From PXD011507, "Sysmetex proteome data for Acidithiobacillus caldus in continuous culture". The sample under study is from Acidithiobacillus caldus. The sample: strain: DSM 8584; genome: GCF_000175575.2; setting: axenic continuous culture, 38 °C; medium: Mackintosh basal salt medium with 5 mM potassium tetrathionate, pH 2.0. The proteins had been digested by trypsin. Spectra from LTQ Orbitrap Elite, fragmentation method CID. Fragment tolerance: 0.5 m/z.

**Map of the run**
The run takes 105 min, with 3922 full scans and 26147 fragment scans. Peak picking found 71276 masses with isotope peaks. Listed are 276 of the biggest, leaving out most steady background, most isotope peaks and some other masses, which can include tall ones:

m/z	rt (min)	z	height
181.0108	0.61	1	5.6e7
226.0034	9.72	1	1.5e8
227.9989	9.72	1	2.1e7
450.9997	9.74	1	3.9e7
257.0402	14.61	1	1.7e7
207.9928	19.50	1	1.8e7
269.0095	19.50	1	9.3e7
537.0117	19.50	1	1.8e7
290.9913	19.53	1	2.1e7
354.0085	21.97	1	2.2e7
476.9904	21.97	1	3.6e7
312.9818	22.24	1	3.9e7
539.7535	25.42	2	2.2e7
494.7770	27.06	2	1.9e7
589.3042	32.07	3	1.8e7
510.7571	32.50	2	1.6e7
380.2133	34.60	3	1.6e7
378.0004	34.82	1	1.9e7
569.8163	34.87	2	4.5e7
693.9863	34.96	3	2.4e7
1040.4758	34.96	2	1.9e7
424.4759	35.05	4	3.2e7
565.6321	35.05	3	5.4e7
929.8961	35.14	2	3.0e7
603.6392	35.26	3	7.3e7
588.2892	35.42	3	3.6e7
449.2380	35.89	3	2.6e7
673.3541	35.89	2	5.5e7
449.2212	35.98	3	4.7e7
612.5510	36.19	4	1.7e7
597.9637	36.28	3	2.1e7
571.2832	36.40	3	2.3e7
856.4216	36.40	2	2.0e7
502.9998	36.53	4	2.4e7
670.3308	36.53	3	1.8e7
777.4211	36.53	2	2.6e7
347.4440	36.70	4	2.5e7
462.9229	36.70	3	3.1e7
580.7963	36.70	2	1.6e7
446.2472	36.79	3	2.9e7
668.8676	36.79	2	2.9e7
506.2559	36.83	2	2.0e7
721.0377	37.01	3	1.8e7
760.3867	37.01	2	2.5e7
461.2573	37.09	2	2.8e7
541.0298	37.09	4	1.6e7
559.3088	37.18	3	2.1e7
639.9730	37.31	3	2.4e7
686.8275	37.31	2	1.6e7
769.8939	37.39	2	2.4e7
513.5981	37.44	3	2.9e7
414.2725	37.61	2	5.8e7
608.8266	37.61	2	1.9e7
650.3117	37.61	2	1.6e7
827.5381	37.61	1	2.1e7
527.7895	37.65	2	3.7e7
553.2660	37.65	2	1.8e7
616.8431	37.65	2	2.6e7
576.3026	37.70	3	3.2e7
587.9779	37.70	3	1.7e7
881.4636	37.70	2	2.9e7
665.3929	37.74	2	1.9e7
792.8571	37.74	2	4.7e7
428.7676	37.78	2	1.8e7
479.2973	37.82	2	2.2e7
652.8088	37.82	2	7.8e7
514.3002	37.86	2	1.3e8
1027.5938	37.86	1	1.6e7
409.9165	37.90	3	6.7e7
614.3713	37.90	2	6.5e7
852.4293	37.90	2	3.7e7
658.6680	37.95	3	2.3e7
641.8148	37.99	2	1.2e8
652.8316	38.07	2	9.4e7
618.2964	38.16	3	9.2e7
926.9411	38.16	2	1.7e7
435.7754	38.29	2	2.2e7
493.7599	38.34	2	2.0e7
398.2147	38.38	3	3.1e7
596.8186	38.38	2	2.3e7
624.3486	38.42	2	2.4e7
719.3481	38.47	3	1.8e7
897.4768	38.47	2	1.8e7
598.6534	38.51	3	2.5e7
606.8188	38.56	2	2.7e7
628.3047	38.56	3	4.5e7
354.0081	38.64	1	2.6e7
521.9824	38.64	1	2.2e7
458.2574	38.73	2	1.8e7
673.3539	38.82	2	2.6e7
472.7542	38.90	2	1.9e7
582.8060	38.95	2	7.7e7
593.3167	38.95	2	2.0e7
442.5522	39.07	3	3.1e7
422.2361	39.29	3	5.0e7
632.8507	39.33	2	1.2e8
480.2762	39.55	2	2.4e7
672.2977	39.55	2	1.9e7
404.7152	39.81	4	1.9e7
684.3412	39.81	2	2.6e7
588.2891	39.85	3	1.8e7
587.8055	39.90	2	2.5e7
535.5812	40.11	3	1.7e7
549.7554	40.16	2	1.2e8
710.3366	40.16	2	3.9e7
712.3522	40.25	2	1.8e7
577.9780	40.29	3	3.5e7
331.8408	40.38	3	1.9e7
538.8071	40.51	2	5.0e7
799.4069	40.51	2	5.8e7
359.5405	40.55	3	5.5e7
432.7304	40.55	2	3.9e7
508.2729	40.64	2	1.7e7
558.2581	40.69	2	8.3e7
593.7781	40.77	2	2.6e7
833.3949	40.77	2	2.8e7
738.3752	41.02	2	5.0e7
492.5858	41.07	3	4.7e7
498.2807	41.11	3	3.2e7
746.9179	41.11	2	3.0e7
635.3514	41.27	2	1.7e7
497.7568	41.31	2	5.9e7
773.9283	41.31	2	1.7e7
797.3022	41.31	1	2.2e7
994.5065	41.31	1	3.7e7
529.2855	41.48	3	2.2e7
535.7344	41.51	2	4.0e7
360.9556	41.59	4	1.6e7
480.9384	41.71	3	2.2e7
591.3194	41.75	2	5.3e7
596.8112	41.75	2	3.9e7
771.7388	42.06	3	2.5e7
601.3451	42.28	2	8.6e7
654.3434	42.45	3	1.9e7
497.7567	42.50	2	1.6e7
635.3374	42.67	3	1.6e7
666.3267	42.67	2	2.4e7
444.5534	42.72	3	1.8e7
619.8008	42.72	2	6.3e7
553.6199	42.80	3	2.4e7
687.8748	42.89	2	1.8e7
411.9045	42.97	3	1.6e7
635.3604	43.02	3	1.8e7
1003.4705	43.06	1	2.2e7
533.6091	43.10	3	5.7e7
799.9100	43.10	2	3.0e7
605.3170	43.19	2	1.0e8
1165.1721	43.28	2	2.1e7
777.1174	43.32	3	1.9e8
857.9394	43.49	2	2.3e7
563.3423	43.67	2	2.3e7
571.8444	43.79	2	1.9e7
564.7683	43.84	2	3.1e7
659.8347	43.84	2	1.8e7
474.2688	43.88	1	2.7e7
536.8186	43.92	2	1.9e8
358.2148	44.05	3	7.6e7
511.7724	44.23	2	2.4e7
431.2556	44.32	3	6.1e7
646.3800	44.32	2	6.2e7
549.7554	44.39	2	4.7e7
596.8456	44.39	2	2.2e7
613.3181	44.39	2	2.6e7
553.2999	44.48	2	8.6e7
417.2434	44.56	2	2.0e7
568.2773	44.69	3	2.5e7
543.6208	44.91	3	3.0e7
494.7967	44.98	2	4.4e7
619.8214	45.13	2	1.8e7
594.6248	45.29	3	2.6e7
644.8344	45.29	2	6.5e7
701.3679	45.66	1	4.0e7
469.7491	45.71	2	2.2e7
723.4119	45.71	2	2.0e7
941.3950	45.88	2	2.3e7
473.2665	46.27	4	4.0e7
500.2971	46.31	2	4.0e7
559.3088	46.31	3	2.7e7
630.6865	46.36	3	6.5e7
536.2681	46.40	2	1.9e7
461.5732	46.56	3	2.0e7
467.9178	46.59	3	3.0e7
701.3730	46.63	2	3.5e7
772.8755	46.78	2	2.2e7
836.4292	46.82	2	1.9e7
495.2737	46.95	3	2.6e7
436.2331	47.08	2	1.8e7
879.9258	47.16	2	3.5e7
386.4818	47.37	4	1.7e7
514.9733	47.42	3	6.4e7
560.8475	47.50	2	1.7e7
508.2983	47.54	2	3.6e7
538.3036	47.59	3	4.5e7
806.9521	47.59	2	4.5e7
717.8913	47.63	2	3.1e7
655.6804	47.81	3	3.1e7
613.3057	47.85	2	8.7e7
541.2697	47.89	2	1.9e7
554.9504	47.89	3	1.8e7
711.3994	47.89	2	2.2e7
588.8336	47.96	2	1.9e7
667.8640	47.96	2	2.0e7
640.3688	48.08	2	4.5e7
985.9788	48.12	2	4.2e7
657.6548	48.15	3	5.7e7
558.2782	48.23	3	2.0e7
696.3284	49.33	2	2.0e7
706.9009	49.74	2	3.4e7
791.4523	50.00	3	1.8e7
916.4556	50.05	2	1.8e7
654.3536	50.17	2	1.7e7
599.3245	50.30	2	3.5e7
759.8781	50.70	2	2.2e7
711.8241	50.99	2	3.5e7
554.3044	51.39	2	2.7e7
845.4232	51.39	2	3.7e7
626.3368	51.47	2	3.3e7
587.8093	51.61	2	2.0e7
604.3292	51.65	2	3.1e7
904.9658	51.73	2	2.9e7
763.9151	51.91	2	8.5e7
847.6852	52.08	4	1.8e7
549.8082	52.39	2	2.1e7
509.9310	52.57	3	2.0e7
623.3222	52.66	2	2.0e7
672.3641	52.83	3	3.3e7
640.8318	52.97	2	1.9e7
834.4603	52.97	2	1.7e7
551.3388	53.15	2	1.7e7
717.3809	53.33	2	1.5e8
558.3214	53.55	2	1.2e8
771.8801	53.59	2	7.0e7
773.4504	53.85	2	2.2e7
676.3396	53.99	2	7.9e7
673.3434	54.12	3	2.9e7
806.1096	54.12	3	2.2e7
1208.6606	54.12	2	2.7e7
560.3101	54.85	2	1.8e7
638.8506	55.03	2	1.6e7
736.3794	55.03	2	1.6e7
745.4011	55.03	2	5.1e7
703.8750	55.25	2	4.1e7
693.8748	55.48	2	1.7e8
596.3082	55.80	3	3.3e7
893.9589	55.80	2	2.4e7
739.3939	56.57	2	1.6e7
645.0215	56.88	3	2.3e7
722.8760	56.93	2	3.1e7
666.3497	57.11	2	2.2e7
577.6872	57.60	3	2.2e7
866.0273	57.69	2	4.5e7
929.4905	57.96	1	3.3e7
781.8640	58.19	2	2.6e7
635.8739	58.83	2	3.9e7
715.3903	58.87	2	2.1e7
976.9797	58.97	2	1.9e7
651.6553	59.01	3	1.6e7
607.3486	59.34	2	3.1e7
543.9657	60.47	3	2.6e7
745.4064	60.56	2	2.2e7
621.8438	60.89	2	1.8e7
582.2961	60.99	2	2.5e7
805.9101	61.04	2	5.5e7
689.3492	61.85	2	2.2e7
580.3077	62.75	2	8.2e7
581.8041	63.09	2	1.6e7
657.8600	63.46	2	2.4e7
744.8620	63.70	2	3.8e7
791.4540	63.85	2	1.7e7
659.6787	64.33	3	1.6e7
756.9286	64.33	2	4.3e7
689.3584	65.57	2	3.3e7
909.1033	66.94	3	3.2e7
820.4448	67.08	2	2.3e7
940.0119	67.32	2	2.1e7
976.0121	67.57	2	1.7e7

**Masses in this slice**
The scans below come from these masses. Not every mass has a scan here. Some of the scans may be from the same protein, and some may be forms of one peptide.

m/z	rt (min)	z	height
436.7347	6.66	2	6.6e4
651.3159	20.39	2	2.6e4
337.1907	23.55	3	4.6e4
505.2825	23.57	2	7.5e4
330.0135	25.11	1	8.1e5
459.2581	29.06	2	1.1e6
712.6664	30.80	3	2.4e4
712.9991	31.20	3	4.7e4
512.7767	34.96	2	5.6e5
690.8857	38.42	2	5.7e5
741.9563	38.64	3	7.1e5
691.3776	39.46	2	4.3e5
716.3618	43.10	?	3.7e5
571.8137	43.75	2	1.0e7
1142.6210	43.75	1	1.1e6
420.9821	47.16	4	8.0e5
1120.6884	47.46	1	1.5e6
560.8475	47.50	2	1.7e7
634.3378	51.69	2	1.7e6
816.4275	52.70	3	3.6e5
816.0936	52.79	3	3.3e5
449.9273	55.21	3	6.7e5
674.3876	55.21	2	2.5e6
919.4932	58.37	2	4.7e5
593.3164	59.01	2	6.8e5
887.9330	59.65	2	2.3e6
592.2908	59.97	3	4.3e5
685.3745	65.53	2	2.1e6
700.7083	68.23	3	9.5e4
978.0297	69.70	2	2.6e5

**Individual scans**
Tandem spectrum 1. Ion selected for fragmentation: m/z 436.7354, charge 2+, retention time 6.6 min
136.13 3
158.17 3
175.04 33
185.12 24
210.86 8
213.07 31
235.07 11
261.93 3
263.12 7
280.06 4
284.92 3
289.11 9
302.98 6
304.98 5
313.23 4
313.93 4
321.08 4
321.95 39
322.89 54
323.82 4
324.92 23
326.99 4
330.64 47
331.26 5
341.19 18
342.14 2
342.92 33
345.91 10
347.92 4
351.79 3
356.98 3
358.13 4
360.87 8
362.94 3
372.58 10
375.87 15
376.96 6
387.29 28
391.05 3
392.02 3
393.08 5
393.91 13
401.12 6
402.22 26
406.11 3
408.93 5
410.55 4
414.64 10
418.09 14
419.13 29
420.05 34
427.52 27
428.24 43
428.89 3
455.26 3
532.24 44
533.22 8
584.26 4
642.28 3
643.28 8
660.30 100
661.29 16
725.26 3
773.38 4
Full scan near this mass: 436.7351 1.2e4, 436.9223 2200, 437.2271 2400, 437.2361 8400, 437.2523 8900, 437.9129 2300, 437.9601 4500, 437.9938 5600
Matched peaks: 175.04 y1 +R | 289.11 y2 +N | 418.09 y3 +E | 532.24 y4 +N | 660.30 y5 +Q | 330.64 y5 2+ | 773.38 y6 +L | 387.29 y6 2+ | 213.07 b2 +VL | 341.19 b3 +Q | 455.26 b4 +N | 584.26 b5 +E | 401.12 y3-NH3 | 642.28 y5-H2O | 643.28 y5-NH3 | 185.12 a2 | 313.23 a3 | 427.52 precursor-H2O 2+ | 533.22 y4 M+1 | 661.29 y5 M+1
Shortlist:
1) VLQNENR [99%]

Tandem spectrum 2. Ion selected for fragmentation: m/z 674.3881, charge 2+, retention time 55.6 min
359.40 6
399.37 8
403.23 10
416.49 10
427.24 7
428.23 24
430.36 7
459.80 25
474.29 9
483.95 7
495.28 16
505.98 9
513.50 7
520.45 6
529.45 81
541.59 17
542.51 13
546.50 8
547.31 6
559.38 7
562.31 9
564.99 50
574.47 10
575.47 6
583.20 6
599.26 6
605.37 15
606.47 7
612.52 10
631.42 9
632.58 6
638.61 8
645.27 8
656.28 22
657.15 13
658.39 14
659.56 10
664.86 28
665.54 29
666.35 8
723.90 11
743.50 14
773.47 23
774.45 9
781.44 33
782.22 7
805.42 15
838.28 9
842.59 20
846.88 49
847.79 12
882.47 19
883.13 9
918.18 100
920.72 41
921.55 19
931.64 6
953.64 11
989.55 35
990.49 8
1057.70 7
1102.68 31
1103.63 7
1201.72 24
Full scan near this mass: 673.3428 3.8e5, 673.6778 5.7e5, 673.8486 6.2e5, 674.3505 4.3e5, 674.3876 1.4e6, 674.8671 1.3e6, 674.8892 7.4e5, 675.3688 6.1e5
Matched peaks: 359.40 y3 +LVK | 430.36 y4 +A | 743.50 y7 +EAL | 605.37 b5 | 805.42 b7 +EA | 403.23 b7 2+ | 459.80 b8 2+ +L | 989.55 b9 +A | 495.28 b9 2+ | 1102.68 b10 +L | 1201.72 b11 +V | 665.54 precursor-H2O 2+ | 606.47 b5 M+1 | 990.49 b9 M+1 | 1103.63 b10 M+1
Shortlist:
1) RYAVDEALALVK [98%]

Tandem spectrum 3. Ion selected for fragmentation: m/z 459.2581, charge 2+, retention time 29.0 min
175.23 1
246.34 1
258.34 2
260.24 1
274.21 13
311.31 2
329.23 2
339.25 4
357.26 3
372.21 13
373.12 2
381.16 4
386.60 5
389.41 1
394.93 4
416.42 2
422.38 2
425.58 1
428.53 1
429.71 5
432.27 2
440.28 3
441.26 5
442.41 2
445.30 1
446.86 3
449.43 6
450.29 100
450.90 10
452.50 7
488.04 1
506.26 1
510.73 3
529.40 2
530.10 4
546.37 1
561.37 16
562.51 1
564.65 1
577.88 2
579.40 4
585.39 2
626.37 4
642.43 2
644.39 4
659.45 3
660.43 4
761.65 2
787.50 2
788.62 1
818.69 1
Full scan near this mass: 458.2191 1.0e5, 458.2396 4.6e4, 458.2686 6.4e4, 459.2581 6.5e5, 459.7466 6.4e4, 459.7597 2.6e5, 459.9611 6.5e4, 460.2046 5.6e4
Matched peaks: 274.21 y2 +VR | 561.37 y5 +TAD | 660.43 y6 +V | 357.26 b4 | 529.40 b6 +TA | 644.39 b7 +D | 642.43 y6-H2O | 339.25 b4-H2O | 440.28 b5-H2O | 626.37 b7-H2O | 372.21 y3-NH3 or y7-H2O 2+ | 450.29 precursor-H2O 2+ | 562.51 y5 M+1
Shortlist:
1) VGTVTADVR [99%]

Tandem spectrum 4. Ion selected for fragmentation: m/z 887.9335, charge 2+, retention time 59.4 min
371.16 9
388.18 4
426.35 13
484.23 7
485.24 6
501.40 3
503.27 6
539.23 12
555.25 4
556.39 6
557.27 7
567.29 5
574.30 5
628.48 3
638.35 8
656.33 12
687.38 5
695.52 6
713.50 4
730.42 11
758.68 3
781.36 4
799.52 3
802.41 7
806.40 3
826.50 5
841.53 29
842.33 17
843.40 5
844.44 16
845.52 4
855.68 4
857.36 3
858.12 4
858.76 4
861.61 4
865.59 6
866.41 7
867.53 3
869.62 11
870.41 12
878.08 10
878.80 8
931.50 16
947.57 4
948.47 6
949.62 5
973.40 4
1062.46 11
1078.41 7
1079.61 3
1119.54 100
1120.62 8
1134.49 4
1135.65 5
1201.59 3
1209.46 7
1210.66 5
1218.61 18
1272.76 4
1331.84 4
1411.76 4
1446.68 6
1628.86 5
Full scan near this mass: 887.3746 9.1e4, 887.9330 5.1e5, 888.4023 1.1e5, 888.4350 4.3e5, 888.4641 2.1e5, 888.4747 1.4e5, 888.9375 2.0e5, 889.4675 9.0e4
Matched peaks: 503.27 y4 | 574.30 y5 +A | 687.38 y6 +L | 802.41 y7 +D | 931.50 y8 +E | 1062.46 y9 +M | 1119.54 y10 +G | 1218.61 y11 +V | 1331.84 y12 +L | 1446.68 y13 +D | 656.33 b7 | 844.44 b9 +GM | 973.40 b10 +E | 556.39 y5-H2O | 539.23 b6-H2O | 638.35 b7-H2O | 826.50 b9-H2O | 628.48 a7 | 845.52 b9 M+1 | 1120.62 y10 M+1
Shortlist:
1) EAGADLVGMEDLAEQVK [99%]

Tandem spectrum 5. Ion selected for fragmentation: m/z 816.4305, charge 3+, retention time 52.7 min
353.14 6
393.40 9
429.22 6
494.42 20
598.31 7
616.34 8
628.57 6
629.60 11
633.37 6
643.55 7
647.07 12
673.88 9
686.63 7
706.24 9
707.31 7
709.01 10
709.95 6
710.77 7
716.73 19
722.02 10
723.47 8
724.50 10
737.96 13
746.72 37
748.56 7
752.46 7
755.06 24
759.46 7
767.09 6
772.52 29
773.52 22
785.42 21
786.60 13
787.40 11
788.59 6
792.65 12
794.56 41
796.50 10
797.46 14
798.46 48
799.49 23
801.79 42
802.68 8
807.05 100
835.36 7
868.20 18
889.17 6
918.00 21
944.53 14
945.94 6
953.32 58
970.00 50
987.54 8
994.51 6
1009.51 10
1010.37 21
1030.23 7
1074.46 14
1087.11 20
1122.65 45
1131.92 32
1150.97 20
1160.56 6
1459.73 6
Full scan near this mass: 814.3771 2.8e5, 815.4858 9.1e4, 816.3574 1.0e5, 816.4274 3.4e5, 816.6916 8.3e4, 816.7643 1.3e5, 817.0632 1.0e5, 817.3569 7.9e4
Matched peaks: 629.60 y7 | 785.42 y8 +R | 393.40 y8 2+ | 987.54 y10 +SD | 494.42 y10 2+ | 633.37 y12 2+ +YD | 868.20 y16 2+ | 953.32 y18 2+ +AV | 1009.51 y19 2+ +I | 1074.46 y20 2+ +E | 716.73 y20 3+ | 1131.92 y21 2+ +D | 755.06 y21 3+ | 792.65 y22 3+ +L | 429.22 b4 | 1459.73 b13 | 994.51 b18 2+ | 1030.23 b19 2+ +A | 1150.97 b22 2+ +LAG | 786.60 y8 M+1
Shortlist:
1) ALDEIAVDPTRYDSDRVAALAGK as its M+1 isotope [99%]

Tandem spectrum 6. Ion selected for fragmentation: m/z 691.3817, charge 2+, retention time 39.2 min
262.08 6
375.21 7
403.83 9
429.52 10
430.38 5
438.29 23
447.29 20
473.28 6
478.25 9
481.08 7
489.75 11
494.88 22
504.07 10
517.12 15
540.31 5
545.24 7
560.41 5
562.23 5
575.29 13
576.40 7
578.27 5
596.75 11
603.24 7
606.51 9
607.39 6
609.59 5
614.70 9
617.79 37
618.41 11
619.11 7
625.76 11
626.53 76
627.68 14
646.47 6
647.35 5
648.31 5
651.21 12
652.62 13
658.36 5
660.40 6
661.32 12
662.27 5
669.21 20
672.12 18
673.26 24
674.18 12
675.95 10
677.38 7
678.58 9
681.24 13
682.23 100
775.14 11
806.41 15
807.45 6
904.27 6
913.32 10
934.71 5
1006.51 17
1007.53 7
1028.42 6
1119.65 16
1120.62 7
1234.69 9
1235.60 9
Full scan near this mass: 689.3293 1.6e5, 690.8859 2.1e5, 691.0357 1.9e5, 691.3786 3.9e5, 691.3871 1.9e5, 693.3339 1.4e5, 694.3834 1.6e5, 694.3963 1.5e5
Matched peaks: 262.08 y2 +DK | 375.21 y3 +I | 575.29 y5 +SI | 478.25 b4 | 677.38 b6 +QA | 806.41 b7 +E | 403.83 b7 2+ | 447.29 b8 2+ +S | 1006.51 b9 +I | 1119.65 b10 +I | 1234.69 b11 +D | 617.79 b11 2+ | 660.40 b6-NH3 | 578.27 a5 | 682.23 precursor-H2O 2+ | 807.45 b7 M+1 | 1007.53 b9 M+1 | 1120.62 b10 M+1
Shortlist:
1) RALHQAESIIDK as its M+1 isotope [85%]
2) another sequence or form [15%]

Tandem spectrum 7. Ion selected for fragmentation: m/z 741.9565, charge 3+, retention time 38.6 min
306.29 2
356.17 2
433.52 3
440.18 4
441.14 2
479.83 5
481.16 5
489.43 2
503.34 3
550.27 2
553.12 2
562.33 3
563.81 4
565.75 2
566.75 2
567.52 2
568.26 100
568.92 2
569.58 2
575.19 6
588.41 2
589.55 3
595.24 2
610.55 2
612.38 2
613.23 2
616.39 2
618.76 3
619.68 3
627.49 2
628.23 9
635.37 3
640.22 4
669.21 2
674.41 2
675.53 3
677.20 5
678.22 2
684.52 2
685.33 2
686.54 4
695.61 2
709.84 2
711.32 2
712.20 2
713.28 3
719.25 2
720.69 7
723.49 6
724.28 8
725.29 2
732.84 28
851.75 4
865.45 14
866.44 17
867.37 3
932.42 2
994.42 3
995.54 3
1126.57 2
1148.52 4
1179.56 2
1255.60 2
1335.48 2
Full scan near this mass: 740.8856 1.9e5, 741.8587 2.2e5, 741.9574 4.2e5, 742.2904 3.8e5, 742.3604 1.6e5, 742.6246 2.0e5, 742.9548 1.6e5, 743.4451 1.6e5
Matched peaks: none
Shortlist: none found

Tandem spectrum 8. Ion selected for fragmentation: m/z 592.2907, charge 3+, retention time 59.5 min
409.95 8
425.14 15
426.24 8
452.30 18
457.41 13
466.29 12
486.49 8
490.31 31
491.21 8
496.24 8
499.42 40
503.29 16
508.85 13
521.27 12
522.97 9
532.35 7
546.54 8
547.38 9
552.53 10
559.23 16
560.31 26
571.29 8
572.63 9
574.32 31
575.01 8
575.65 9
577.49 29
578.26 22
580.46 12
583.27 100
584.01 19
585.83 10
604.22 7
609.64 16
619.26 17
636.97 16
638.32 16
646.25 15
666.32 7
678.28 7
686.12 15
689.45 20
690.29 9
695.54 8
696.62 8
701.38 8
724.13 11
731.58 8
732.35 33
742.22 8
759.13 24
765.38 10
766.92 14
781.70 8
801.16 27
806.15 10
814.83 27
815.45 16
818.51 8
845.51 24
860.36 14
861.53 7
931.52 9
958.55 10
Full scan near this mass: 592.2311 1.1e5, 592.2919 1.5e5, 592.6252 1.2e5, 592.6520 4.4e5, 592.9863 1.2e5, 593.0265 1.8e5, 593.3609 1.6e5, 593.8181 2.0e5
Same neutral mass as scan 4, in a different charge state and at about the same time. The peaks in common include scan 4's y4, y5 and y8.
Matched peaks: 503.29 y4 | 574.32 y5 +A | 931.52 y8 +EDL | 466.29 y8 2+ | 560.31 y10 2+ +GM | 666.32 y12 2+ +LV | 724.13 y13 2+ +D | 636.97 b13 2+ | 701.38 b14 2+ +E | 765.38 b15 2+ +Q | 638.32 b7-H2O
Shortlist:
1) EAGADLVGMEDLAEQVK [99%]

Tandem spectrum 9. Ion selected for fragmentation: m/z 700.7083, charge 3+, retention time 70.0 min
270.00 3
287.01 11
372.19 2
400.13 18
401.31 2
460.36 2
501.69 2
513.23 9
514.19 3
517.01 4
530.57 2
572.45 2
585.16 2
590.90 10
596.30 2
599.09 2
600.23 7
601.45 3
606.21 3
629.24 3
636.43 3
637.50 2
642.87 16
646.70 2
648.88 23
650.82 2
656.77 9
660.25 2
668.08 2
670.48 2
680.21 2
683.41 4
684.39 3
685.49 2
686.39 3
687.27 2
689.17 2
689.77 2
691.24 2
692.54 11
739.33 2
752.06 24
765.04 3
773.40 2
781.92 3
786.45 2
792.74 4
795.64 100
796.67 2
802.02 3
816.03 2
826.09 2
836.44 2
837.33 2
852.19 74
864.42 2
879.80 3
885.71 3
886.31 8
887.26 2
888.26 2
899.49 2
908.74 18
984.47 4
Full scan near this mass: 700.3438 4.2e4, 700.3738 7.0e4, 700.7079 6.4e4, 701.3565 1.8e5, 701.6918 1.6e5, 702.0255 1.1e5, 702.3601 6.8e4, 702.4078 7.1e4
Matched peaks: none
Shortlist: none found

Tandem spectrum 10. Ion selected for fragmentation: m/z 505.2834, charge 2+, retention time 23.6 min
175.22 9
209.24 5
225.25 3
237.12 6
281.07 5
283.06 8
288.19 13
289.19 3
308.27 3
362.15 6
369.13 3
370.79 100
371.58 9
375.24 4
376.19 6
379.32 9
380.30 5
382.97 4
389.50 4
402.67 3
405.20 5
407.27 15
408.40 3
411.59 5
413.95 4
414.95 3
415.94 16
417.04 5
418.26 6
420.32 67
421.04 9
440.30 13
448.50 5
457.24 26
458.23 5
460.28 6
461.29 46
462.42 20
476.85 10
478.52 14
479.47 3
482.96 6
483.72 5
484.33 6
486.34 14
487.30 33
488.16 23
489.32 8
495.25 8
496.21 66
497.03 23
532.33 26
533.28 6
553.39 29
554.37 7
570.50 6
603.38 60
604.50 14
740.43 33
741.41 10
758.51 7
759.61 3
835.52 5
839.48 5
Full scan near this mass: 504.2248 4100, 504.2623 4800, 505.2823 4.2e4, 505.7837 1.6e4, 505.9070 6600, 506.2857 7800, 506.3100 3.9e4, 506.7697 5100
Matched peaks: 175.22 y1 +R | 418.26 y4 +TAA | 532.33 y5 +N | 603.38 y6 +A | 740.43 y7 +H | 370.79 y7 2+ | 839.48 y8 +V | 420.32 y8 2+ | 476.85 y9 2+ +I | 407.27 b4 | 835.52 b9 | 460.28 b5-H2O | 379.32 a4 | 496.21 precursor-H2O 2+ | 408.40 b4 M+1 | 533.28 y5 M+1 | 604.50 y6 M+1 | 741.41 y7 M+1
Shortlist:
1) GIVHANTAAR [99%]

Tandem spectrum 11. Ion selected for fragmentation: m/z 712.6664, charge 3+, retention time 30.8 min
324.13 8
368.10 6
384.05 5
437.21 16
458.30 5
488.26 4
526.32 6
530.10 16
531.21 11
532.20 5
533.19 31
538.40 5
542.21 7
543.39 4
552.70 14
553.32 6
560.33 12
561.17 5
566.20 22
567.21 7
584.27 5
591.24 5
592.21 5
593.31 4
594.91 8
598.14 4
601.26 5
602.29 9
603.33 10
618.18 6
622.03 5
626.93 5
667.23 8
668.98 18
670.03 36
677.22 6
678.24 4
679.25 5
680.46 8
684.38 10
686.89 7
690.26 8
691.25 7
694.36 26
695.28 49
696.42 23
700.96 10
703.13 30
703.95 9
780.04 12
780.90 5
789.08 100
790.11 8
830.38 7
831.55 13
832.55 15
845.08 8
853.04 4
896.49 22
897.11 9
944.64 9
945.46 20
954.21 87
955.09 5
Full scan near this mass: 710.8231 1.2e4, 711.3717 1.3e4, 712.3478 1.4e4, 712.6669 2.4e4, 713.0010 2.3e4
Matched peaks: 789.08 y15 2+ | 853.04 y16 2+ +Q | 896.49 y17 2+ +S | 954.21 y18 2+ +D | 703.13 b13 2+ | 601.26 y6-NH3 | 780.04 y15-H2O 2+ | 542.21 b5-H2O | 694.36 b13-H2O 2+ | 560.33 y10 2+ or b5
Shortlist:
1) TQDSQPSSADHHNLAGLSDR [90%]

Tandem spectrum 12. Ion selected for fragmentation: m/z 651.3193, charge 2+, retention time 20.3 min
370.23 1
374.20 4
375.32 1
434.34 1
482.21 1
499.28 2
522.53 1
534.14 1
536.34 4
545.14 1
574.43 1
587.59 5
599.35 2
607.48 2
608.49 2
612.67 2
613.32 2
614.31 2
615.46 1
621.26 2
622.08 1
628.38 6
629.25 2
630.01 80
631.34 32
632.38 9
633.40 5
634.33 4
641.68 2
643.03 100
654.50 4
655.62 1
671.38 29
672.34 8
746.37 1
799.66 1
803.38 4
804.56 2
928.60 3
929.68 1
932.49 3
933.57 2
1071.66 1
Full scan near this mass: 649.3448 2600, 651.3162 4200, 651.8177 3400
Matched peaks: 374.20 y3 +QAR | 631.34 y5 +QE | 803.38 y7 +GD | 932.49 y8 +E | 671.38 b6 | 928.60 b8 +QE | 613.32 y5-H2O | 375.32 y3 M+1 | 632.38 y5 M+1 | 672.34 b6 M+1 | 804.56 y7 M+1 | 929.68 b8 M+1 | 933.57 y8 M+1
Shortlist:
1) [+43.0058]-AVREGDQEQAR [80%]
2) another sequence or form [20%]

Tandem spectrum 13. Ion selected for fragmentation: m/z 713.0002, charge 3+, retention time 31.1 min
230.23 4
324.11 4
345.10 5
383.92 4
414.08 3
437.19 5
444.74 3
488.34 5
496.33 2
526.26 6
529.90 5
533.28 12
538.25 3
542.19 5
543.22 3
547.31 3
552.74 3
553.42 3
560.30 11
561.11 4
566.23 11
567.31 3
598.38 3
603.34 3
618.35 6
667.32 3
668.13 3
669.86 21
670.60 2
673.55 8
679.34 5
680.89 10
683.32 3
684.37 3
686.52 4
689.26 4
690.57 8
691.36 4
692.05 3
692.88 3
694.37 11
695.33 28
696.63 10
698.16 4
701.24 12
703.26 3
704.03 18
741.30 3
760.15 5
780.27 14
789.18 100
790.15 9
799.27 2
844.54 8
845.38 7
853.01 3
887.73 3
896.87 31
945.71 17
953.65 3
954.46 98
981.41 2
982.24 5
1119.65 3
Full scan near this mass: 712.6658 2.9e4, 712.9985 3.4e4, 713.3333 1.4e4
Matched peaks: 547.31 y5 | 618.35 y6 +A | 1119.65 y10 | 696.63 y13 2+ +SAD | 789.18 y15 2+ +PS | 853.01 y16 2+ +Q | 896.87 y17 2+ +S | 230.23 b2 +TQ | 345.10 b3 +D | 703.26 b13 2+ | 981.41 b19 2+ | 542.19 b5-H2O | 694.37 b13-H2O 2+ | 560.30 b5 or y10 2+ | 780.27 y15-H2O 2+ or y15-NH3 2+
Shortlist:
1) TQDSQPSSADHHNLAGLSDR as its M+1 isotope [98%]

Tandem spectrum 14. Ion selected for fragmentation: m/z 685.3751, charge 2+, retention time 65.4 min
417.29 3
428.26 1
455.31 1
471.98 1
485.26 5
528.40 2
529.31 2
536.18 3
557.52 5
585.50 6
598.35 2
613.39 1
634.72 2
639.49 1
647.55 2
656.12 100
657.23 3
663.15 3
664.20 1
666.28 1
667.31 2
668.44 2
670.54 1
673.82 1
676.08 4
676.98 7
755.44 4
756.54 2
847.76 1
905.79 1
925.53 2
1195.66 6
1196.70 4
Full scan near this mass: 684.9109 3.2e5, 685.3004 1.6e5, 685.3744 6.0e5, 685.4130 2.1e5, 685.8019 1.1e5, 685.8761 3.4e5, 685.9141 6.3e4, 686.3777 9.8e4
Matched peaks: none
Shortlist: unknown

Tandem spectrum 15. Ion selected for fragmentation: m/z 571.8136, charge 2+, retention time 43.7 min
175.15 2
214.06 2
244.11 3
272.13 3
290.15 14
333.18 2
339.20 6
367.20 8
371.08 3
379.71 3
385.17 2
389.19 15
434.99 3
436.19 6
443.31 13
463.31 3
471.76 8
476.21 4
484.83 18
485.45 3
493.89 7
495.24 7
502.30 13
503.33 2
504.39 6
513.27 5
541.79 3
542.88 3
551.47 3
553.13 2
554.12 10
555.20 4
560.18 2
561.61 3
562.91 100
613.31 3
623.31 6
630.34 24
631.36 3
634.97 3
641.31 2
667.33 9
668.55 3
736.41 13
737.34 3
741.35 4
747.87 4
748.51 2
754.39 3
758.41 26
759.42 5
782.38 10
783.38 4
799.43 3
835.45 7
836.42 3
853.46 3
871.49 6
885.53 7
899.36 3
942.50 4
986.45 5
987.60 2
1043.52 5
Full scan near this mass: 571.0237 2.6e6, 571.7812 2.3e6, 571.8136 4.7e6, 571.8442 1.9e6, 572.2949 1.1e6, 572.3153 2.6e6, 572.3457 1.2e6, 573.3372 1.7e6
Matched peaks: 175.15 y1 +R | 290.15 y2 +D | 389.19 y3 +V | 502.30 y4 +L | 630.34 y5 +Q | 758.41 y6 +Q | 379.71 y6 2+ | 871.49 y7 +L | 942.50 y8 +A | 471.76 y8 2+ | 385.17 b4 | 513.27 b5 +Q | 641.31 b6 +Q | 754.39 b7 +L | 741.35 y6-NH3 | 367.20 b4-H2O | 495.24 b5-H2O | 623.31 b6-H2O | 736.41 b7-H2O | 835.45 b8-H2O | 244.11 a3 | 562.91 precursor-H2O 2+ | 503.33 y4 M+1 | 631.36 y5 M+1 | 759.42 y6 M+1
Shortlist:
1) EAALQQLVDR [99%]

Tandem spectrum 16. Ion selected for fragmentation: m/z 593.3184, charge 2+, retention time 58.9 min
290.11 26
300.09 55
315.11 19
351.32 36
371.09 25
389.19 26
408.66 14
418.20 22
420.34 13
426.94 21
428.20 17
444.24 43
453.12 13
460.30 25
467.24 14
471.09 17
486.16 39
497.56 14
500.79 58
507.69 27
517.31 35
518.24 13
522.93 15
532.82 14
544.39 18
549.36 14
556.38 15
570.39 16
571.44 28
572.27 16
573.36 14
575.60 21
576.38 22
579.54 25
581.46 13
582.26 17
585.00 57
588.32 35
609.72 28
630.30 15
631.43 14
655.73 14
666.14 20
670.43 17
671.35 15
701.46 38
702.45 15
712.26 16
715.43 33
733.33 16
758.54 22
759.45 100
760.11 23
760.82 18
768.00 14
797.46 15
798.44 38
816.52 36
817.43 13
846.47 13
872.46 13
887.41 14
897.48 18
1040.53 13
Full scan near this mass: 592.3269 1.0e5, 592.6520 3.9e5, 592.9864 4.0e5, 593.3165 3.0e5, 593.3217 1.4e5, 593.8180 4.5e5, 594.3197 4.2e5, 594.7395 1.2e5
Against scan 15, this peptide measures about 43.01 Da heavier. Shared peaks include scan 15's y2, y3, y5 and y6. Moved by the same mass: scan 15's b4 to 428.20, b5 to 556.38, b7 to 797.46.
Matched peaks: 290.11 y2 +DR | 389.19 y3 +V | 630.30 y5 +QL | 758.54 y6 +Q | 315.11 b3 +[+43.0058]-EAA | 428.20 b4 +L | 556.38 b5 +Q | 797.46 b7 +QL
Shortlist:
1) [+43.0058]-EAALQQLVDR [80%]
2) another sequence or form [20%]

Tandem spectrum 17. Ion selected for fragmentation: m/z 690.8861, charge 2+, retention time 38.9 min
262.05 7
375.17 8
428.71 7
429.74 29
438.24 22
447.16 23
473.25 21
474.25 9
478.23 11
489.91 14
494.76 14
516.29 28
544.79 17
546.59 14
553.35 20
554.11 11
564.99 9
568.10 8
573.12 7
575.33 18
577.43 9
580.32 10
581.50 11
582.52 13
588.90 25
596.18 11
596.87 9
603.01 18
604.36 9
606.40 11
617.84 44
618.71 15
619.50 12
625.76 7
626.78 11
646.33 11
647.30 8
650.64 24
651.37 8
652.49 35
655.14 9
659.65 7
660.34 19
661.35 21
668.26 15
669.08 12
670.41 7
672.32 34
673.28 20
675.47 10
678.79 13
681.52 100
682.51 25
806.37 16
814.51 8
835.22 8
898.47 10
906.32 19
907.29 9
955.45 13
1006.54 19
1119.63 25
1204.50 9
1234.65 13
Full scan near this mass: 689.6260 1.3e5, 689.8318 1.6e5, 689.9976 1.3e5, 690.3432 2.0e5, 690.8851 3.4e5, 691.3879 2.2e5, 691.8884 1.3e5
Matched peaks: 262.05 y2 +DK | 375.17 y3 +I | 575.33 y5 +SI | 577.43 y10 2+ | 478.23 b4 | 606.40 b5 +Q | 806.37 b7 +AE | 1006.54 b9 +SI | 1119.63 b10 +I | 1234.65 b11 +D | 617.84 b11 2+ | 660.34 b6-NH3 | 681.52 precursor-H2O 2+
Shortlist:
1) RALHQAESIIDK [99%]

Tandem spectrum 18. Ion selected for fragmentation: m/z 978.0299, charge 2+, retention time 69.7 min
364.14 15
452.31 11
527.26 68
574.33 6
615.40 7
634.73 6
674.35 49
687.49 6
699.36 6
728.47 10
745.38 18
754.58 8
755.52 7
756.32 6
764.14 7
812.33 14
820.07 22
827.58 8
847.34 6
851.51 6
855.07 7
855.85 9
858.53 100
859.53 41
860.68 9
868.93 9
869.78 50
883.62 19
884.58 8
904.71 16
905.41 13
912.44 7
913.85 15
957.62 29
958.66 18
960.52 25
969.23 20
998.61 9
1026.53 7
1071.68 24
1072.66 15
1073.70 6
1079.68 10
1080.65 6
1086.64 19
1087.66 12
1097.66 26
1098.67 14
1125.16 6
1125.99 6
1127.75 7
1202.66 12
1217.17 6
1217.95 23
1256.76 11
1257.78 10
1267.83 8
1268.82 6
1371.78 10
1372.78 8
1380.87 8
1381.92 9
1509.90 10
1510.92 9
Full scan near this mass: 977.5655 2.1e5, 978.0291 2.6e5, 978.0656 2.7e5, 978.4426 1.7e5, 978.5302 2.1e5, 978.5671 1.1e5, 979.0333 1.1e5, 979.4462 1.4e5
Matched peaks: 858.53 y8 | 957.62 y9 +V | 1086.64 y10 +E | 1256.76 y12 +GL | 1371.78 y13 +D | 699.36 b7 | 998.61 b10 +GLE | 1097.66 b11 +V | 1509.90 b15 | 851.51 b9-H2O | 1079.68 b11-H2O | 728.47 a8 | 969.23 precursor-H2O 2+ | 859.53 y8 M+1 | 958.66 y9 M+1 | 1087.66 y10 M+1 | 1098.67 b11 M+1 | 1257.78 y12 M+1 | 1372.78 y13 M+1 | 1510.92 b15 M+1
Shortlist:
1) ASLAQLDGLEVPLDSALSR [90%]

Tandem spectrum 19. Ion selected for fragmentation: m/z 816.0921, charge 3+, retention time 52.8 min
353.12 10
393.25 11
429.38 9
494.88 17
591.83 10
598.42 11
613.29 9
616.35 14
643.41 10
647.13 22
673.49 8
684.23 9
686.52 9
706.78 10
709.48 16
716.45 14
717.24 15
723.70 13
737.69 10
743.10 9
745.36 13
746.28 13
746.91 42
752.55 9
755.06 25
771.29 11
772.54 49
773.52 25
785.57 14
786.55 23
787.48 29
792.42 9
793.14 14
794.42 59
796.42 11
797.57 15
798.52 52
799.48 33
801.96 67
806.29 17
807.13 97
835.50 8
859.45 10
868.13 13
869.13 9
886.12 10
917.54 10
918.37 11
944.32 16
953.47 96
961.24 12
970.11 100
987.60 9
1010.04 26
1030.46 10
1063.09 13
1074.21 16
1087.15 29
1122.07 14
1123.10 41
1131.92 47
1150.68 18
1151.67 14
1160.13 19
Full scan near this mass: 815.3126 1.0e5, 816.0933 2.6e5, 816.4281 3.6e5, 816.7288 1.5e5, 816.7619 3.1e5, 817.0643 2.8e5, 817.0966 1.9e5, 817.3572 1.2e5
Matched peaks: 785.57 y8 | 987.60 y10 +SD | 868.13 y16 2+ | 917.54 y17 2+ +V | 953.47 y18 2+ +A | 1074.21 y20 2+ +EI | 1131.92 y21 2+ +D | 429.38 b4 | 613.29 b6 +IA | 1122.07 b21 2+ | 1150.68 b22 2+ +G
Shortlist:
1) ALDEIAVDPTRYDSDRVAALAGK [90%]

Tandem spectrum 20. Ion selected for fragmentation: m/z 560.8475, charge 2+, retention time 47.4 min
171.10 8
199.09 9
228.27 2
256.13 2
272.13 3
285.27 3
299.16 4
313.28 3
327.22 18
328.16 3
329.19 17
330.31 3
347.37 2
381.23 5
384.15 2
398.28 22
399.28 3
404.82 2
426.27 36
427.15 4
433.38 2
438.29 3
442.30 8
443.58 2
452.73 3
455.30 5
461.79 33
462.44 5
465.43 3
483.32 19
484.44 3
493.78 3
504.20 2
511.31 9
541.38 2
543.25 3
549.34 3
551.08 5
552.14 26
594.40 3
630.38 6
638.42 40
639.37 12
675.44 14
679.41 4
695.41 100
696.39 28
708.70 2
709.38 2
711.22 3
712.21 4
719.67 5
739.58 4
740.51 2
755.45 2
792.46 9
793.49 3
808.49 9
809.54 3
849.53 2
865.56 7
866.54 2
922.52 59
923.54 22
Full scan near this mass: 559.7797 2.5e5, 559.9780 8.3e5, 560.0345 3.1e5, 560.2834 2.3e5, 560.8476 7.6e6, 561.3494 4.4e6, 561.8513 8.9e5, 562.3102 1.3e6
Matched peaks: 272.13 y2 +PR | 329.19 y3 +G | 442.30 y4 +L | 541.38 y5 +V | 638.42 y6 +P | 695.41 y7 +G | 808.49 y8 +L | 865.56 y9 +G | 922.52 y10 +G | 461.79 y10 2+ | 511.31 y11 2+ +V | 199.09 b2 +VV | 256.13 b3 +G | 313.28 b4 +G | 426.27 b5 +L | 483.32 b6 +G | 679.41 b8 +PV | 792.46 b9 +L | 849.53 b10 +G | 171.10 a2 | 285.27 a4 | 398.28 a5 | 455.30 a6 | 552.14 precursor-H2O 2+ | 427.15 b5 M+1 | 484.44 b6 M+1 | 639.37 y6 M+1 | 696.39 y7 M+1 | 793.49 b9 M+1 | 809.54 y8 M+1 | 866.54 y9 M+1 | 923.54 y10 M+1
Shortlist:
1) VVGGLGPVLGPR [99%]

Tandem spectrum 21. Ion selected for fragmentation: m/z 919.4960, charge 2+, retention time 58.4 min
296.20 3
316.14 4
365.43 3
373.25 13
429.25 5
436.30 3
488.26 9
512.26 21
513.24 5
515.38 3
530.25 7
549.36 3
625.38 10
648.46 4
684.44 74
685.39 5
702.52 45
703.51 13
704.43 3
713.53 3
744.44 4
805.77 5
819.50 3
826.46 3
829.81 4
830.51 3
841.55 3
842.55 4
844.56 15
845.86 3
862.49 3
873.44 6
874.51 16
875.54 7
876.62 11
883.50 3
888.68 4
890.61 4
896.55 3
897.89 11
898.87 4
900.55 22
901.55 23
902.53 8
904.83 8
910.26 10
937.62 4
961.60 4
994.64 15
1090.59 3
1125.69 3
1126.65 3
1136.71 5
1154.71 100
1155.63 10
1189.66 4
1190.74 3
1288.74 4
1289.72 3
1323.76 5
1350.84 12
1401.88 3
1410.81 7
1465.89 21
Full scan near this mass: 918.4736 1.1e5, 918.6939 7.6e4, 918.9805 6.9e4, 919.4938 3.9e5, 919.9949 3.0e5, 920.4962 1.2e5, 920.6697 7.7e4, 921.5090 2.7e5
Matched peaks: 373.25 y4 | 488.26 y5 +D | 684.44 y7 +PV | 937.62 y10 +PGV | 994.64 y11 +G | 1125.69 y12 +M | 1323.76 y14 +PT | 1410.81 y15 +S | 515.38 b5 | 713.53 b7 +PT | 844.56 b8 +M | 901.55 b9 +G | 1154.71 b12 +PGV | 1350.84 b14 +PV | 1465.89 b15 +D | 826.46 b8-H2O | 883.50 b9-H2O | 1136.71 b12-H2O | 685.39 y7 M+1 | 902.53 b9 M+1 | 1155.63 b12 M+1
Shortlist:
1) KISVSPTMGPGVPVDPSGL [90%]

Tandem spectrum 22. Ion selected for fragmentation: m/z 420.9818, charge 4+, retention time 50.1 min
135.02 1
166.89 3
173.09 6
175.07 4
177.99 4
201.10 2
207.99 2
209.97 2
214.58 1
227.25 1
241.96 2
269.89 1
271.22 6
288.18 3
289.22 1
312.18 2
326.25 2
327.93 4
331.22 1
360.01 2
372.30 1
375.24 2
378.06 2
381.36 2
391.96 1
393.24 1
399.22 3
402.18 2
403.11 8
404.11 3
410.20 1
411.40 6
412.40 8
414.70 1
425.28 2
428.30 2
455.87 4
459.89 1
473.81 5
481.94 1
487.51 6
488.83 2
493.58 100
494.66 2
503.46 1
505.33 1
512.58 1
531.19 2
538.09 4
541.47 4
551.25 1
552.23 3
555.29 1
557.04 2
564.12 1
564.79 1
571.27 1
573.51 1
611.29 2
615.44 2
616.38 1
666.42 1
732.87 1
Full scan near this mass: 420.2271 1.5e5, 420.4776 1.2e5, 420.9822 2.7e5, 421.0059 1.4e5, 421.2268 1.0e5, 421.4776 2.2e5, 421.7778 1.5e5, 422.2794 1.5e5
Matched peaks: none
Shortlist: unknown

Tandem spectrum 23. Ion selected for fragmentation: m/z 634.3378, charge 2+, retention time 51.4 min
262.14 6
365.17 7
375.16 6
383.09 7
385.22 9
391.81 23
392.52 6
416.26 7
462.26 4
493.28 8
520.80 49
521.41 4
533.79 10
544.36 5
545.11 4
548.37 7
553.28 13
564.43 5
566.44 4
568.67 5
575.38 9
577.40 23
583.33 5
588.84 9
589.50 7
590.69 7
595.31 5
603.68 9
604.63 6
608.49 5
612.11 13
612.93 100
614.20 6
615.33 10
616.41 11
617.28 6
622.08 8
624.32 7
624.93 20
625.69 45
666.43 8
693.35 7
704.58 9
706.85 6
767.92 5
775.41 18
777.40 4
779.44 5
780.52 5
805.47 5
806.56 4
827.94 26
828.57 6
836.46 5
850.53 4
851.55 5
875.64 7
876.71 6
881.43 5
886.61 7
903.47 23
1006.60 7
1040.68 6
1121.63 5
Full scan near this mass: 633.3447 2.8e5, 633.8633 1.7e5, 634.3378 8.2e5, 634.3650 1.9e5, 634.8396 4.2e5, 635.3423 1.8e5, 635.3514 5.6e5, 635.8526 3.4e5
Compared with scan 17, this peptide measures about 113.10 Da lighter. Recurring here: that scan's y2, y3, y5 and y10 2+. Moved by the same mass: that scan's b4 to 365.17 (b3 here), b5 to 493.28 (b4 here), b7 to 693.35 (b6 here), b10 to 1006.60 (b9 here), b11 to 1121.63 (b10 here).
Matched peaks: 262.14 y2 +DK | 375.16 y3 +I | 575.38 y5 +SI | 704.58 y6 +E | 775.41 y7 +A | 903.47 y8 +Q | 1040.68 y9 +H | 520.80 y9 2+ | 577.40 y10 2+ +L | 365.17 b3 +[+43.0058]-ALH | 493.28 b4 +Q | 564.43 b5 +A | 693.35 b6 +E | 1006.60 b9 +SII | 1121.63 b10 +D | 625.69 precursor-H2O 2+
Shortlist:
1) [+43.0058]-ALHQAESIIDK [80%]
2) another sequence or form [20%]

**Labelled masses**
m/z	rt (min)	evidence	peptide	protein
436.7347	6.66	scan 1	VLQNENR	rpsT
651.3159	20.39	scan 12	[+43.0058]-AVREGDQEQAR (uncertain)	rpsT, if the peptide is right
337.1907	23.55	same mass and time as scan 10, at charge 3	GIVHANTAAR	rpsT
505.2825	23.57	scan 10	GIVHANTAAR	rpsT
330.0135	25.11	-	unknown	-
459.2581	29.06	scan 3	VGTVTADVR	rplA
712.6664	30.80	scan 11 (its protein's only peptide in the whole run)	TQDSQPSSADHHNLAGLSDR	Transmembrane protein (A0A1E7Z0E3) (rests on one peptide)
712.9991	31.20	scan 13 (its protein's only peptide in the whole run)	TQDSQPSSADHHNLAGLSDR as its M+1 isotope	Transmembrane protein (A0A1E7Z0E3) (rests on one peptide)
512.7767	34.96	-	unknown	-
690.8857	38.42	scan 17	RALHQAESIIDK	rpsT
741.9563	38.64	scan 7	unknown	-
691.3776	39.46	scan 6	RALHQAESIIDK as its M+1 isotope	rpsT
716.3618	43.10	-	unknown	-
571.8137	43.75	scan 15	EAALQQLVDR	rplA
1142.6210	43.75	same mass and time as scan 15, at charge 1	EAALQQLVDR	rplA
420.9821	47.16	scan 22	unknown	-
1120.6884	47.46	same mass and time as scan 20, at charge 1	VVGGLGPVLGPR	rplA
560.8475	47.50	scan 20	VVGGLGPVLGPR	rplA
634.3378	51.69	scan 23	[+43.0058]-ALHQAESIIDK (uncertain)	rpsT, if the peptide is right
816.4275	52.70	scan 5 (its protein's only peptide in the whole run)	ALDEIAVDPTRYDSDRVAALAGK as its M+1 isotope	Uncharacterized protein (A0A1E7YLX2) (rests on one peptide)
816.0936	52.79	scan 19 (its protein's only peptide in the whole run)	ALDEIAVDPTRYDSDRVAALAGK	Uncharacterized protein (A0A1E7YLX2) (rests on one peptide)
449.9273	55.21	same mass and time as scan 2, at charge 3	RYAVDEALALVK	rplA
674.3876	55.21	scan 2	RYAVDEALALVK	rplA
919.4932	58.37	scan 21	KISVSPTMGPGVPVDPSGL	rplA
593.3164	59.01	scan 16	[+43.0058]-EAALQQLVDR (uncertain)	rplA, if the peptide is right
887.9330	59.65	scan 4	EAGADLVGMEDLAEQVK	rplA
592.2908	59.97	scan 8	EAGADLVGMEDLAEQVK	rplA
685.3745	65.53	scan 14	unknown	-
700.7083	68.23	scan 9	unknown	-
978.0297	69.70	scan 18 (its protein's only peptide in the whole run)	ASLAQLDGLEVPLDSALSR	gmhA (rests on one peptide)

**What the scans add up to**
- Scans 1, 6, 10 and 17: 3 peptides of Small ribosomal subunit protein bS20 (rpsT, A0A1E7Z068). These scans cover residues 11-17, 49-60 and 65-74 of its 91 residues. Scans 12 and 23 may belong here too.
- Scans 2, 3, 4, 8, 15, 20 and 21: 6 peptides of Large ribosomal subunit protein uL1 (rplA, A0A1E7YQK7). These scans cover residues 8-17, 20-31, 89-105, 123-134, 142-150 and 211-229 of its 229 residues. Scan 16 may belong here too.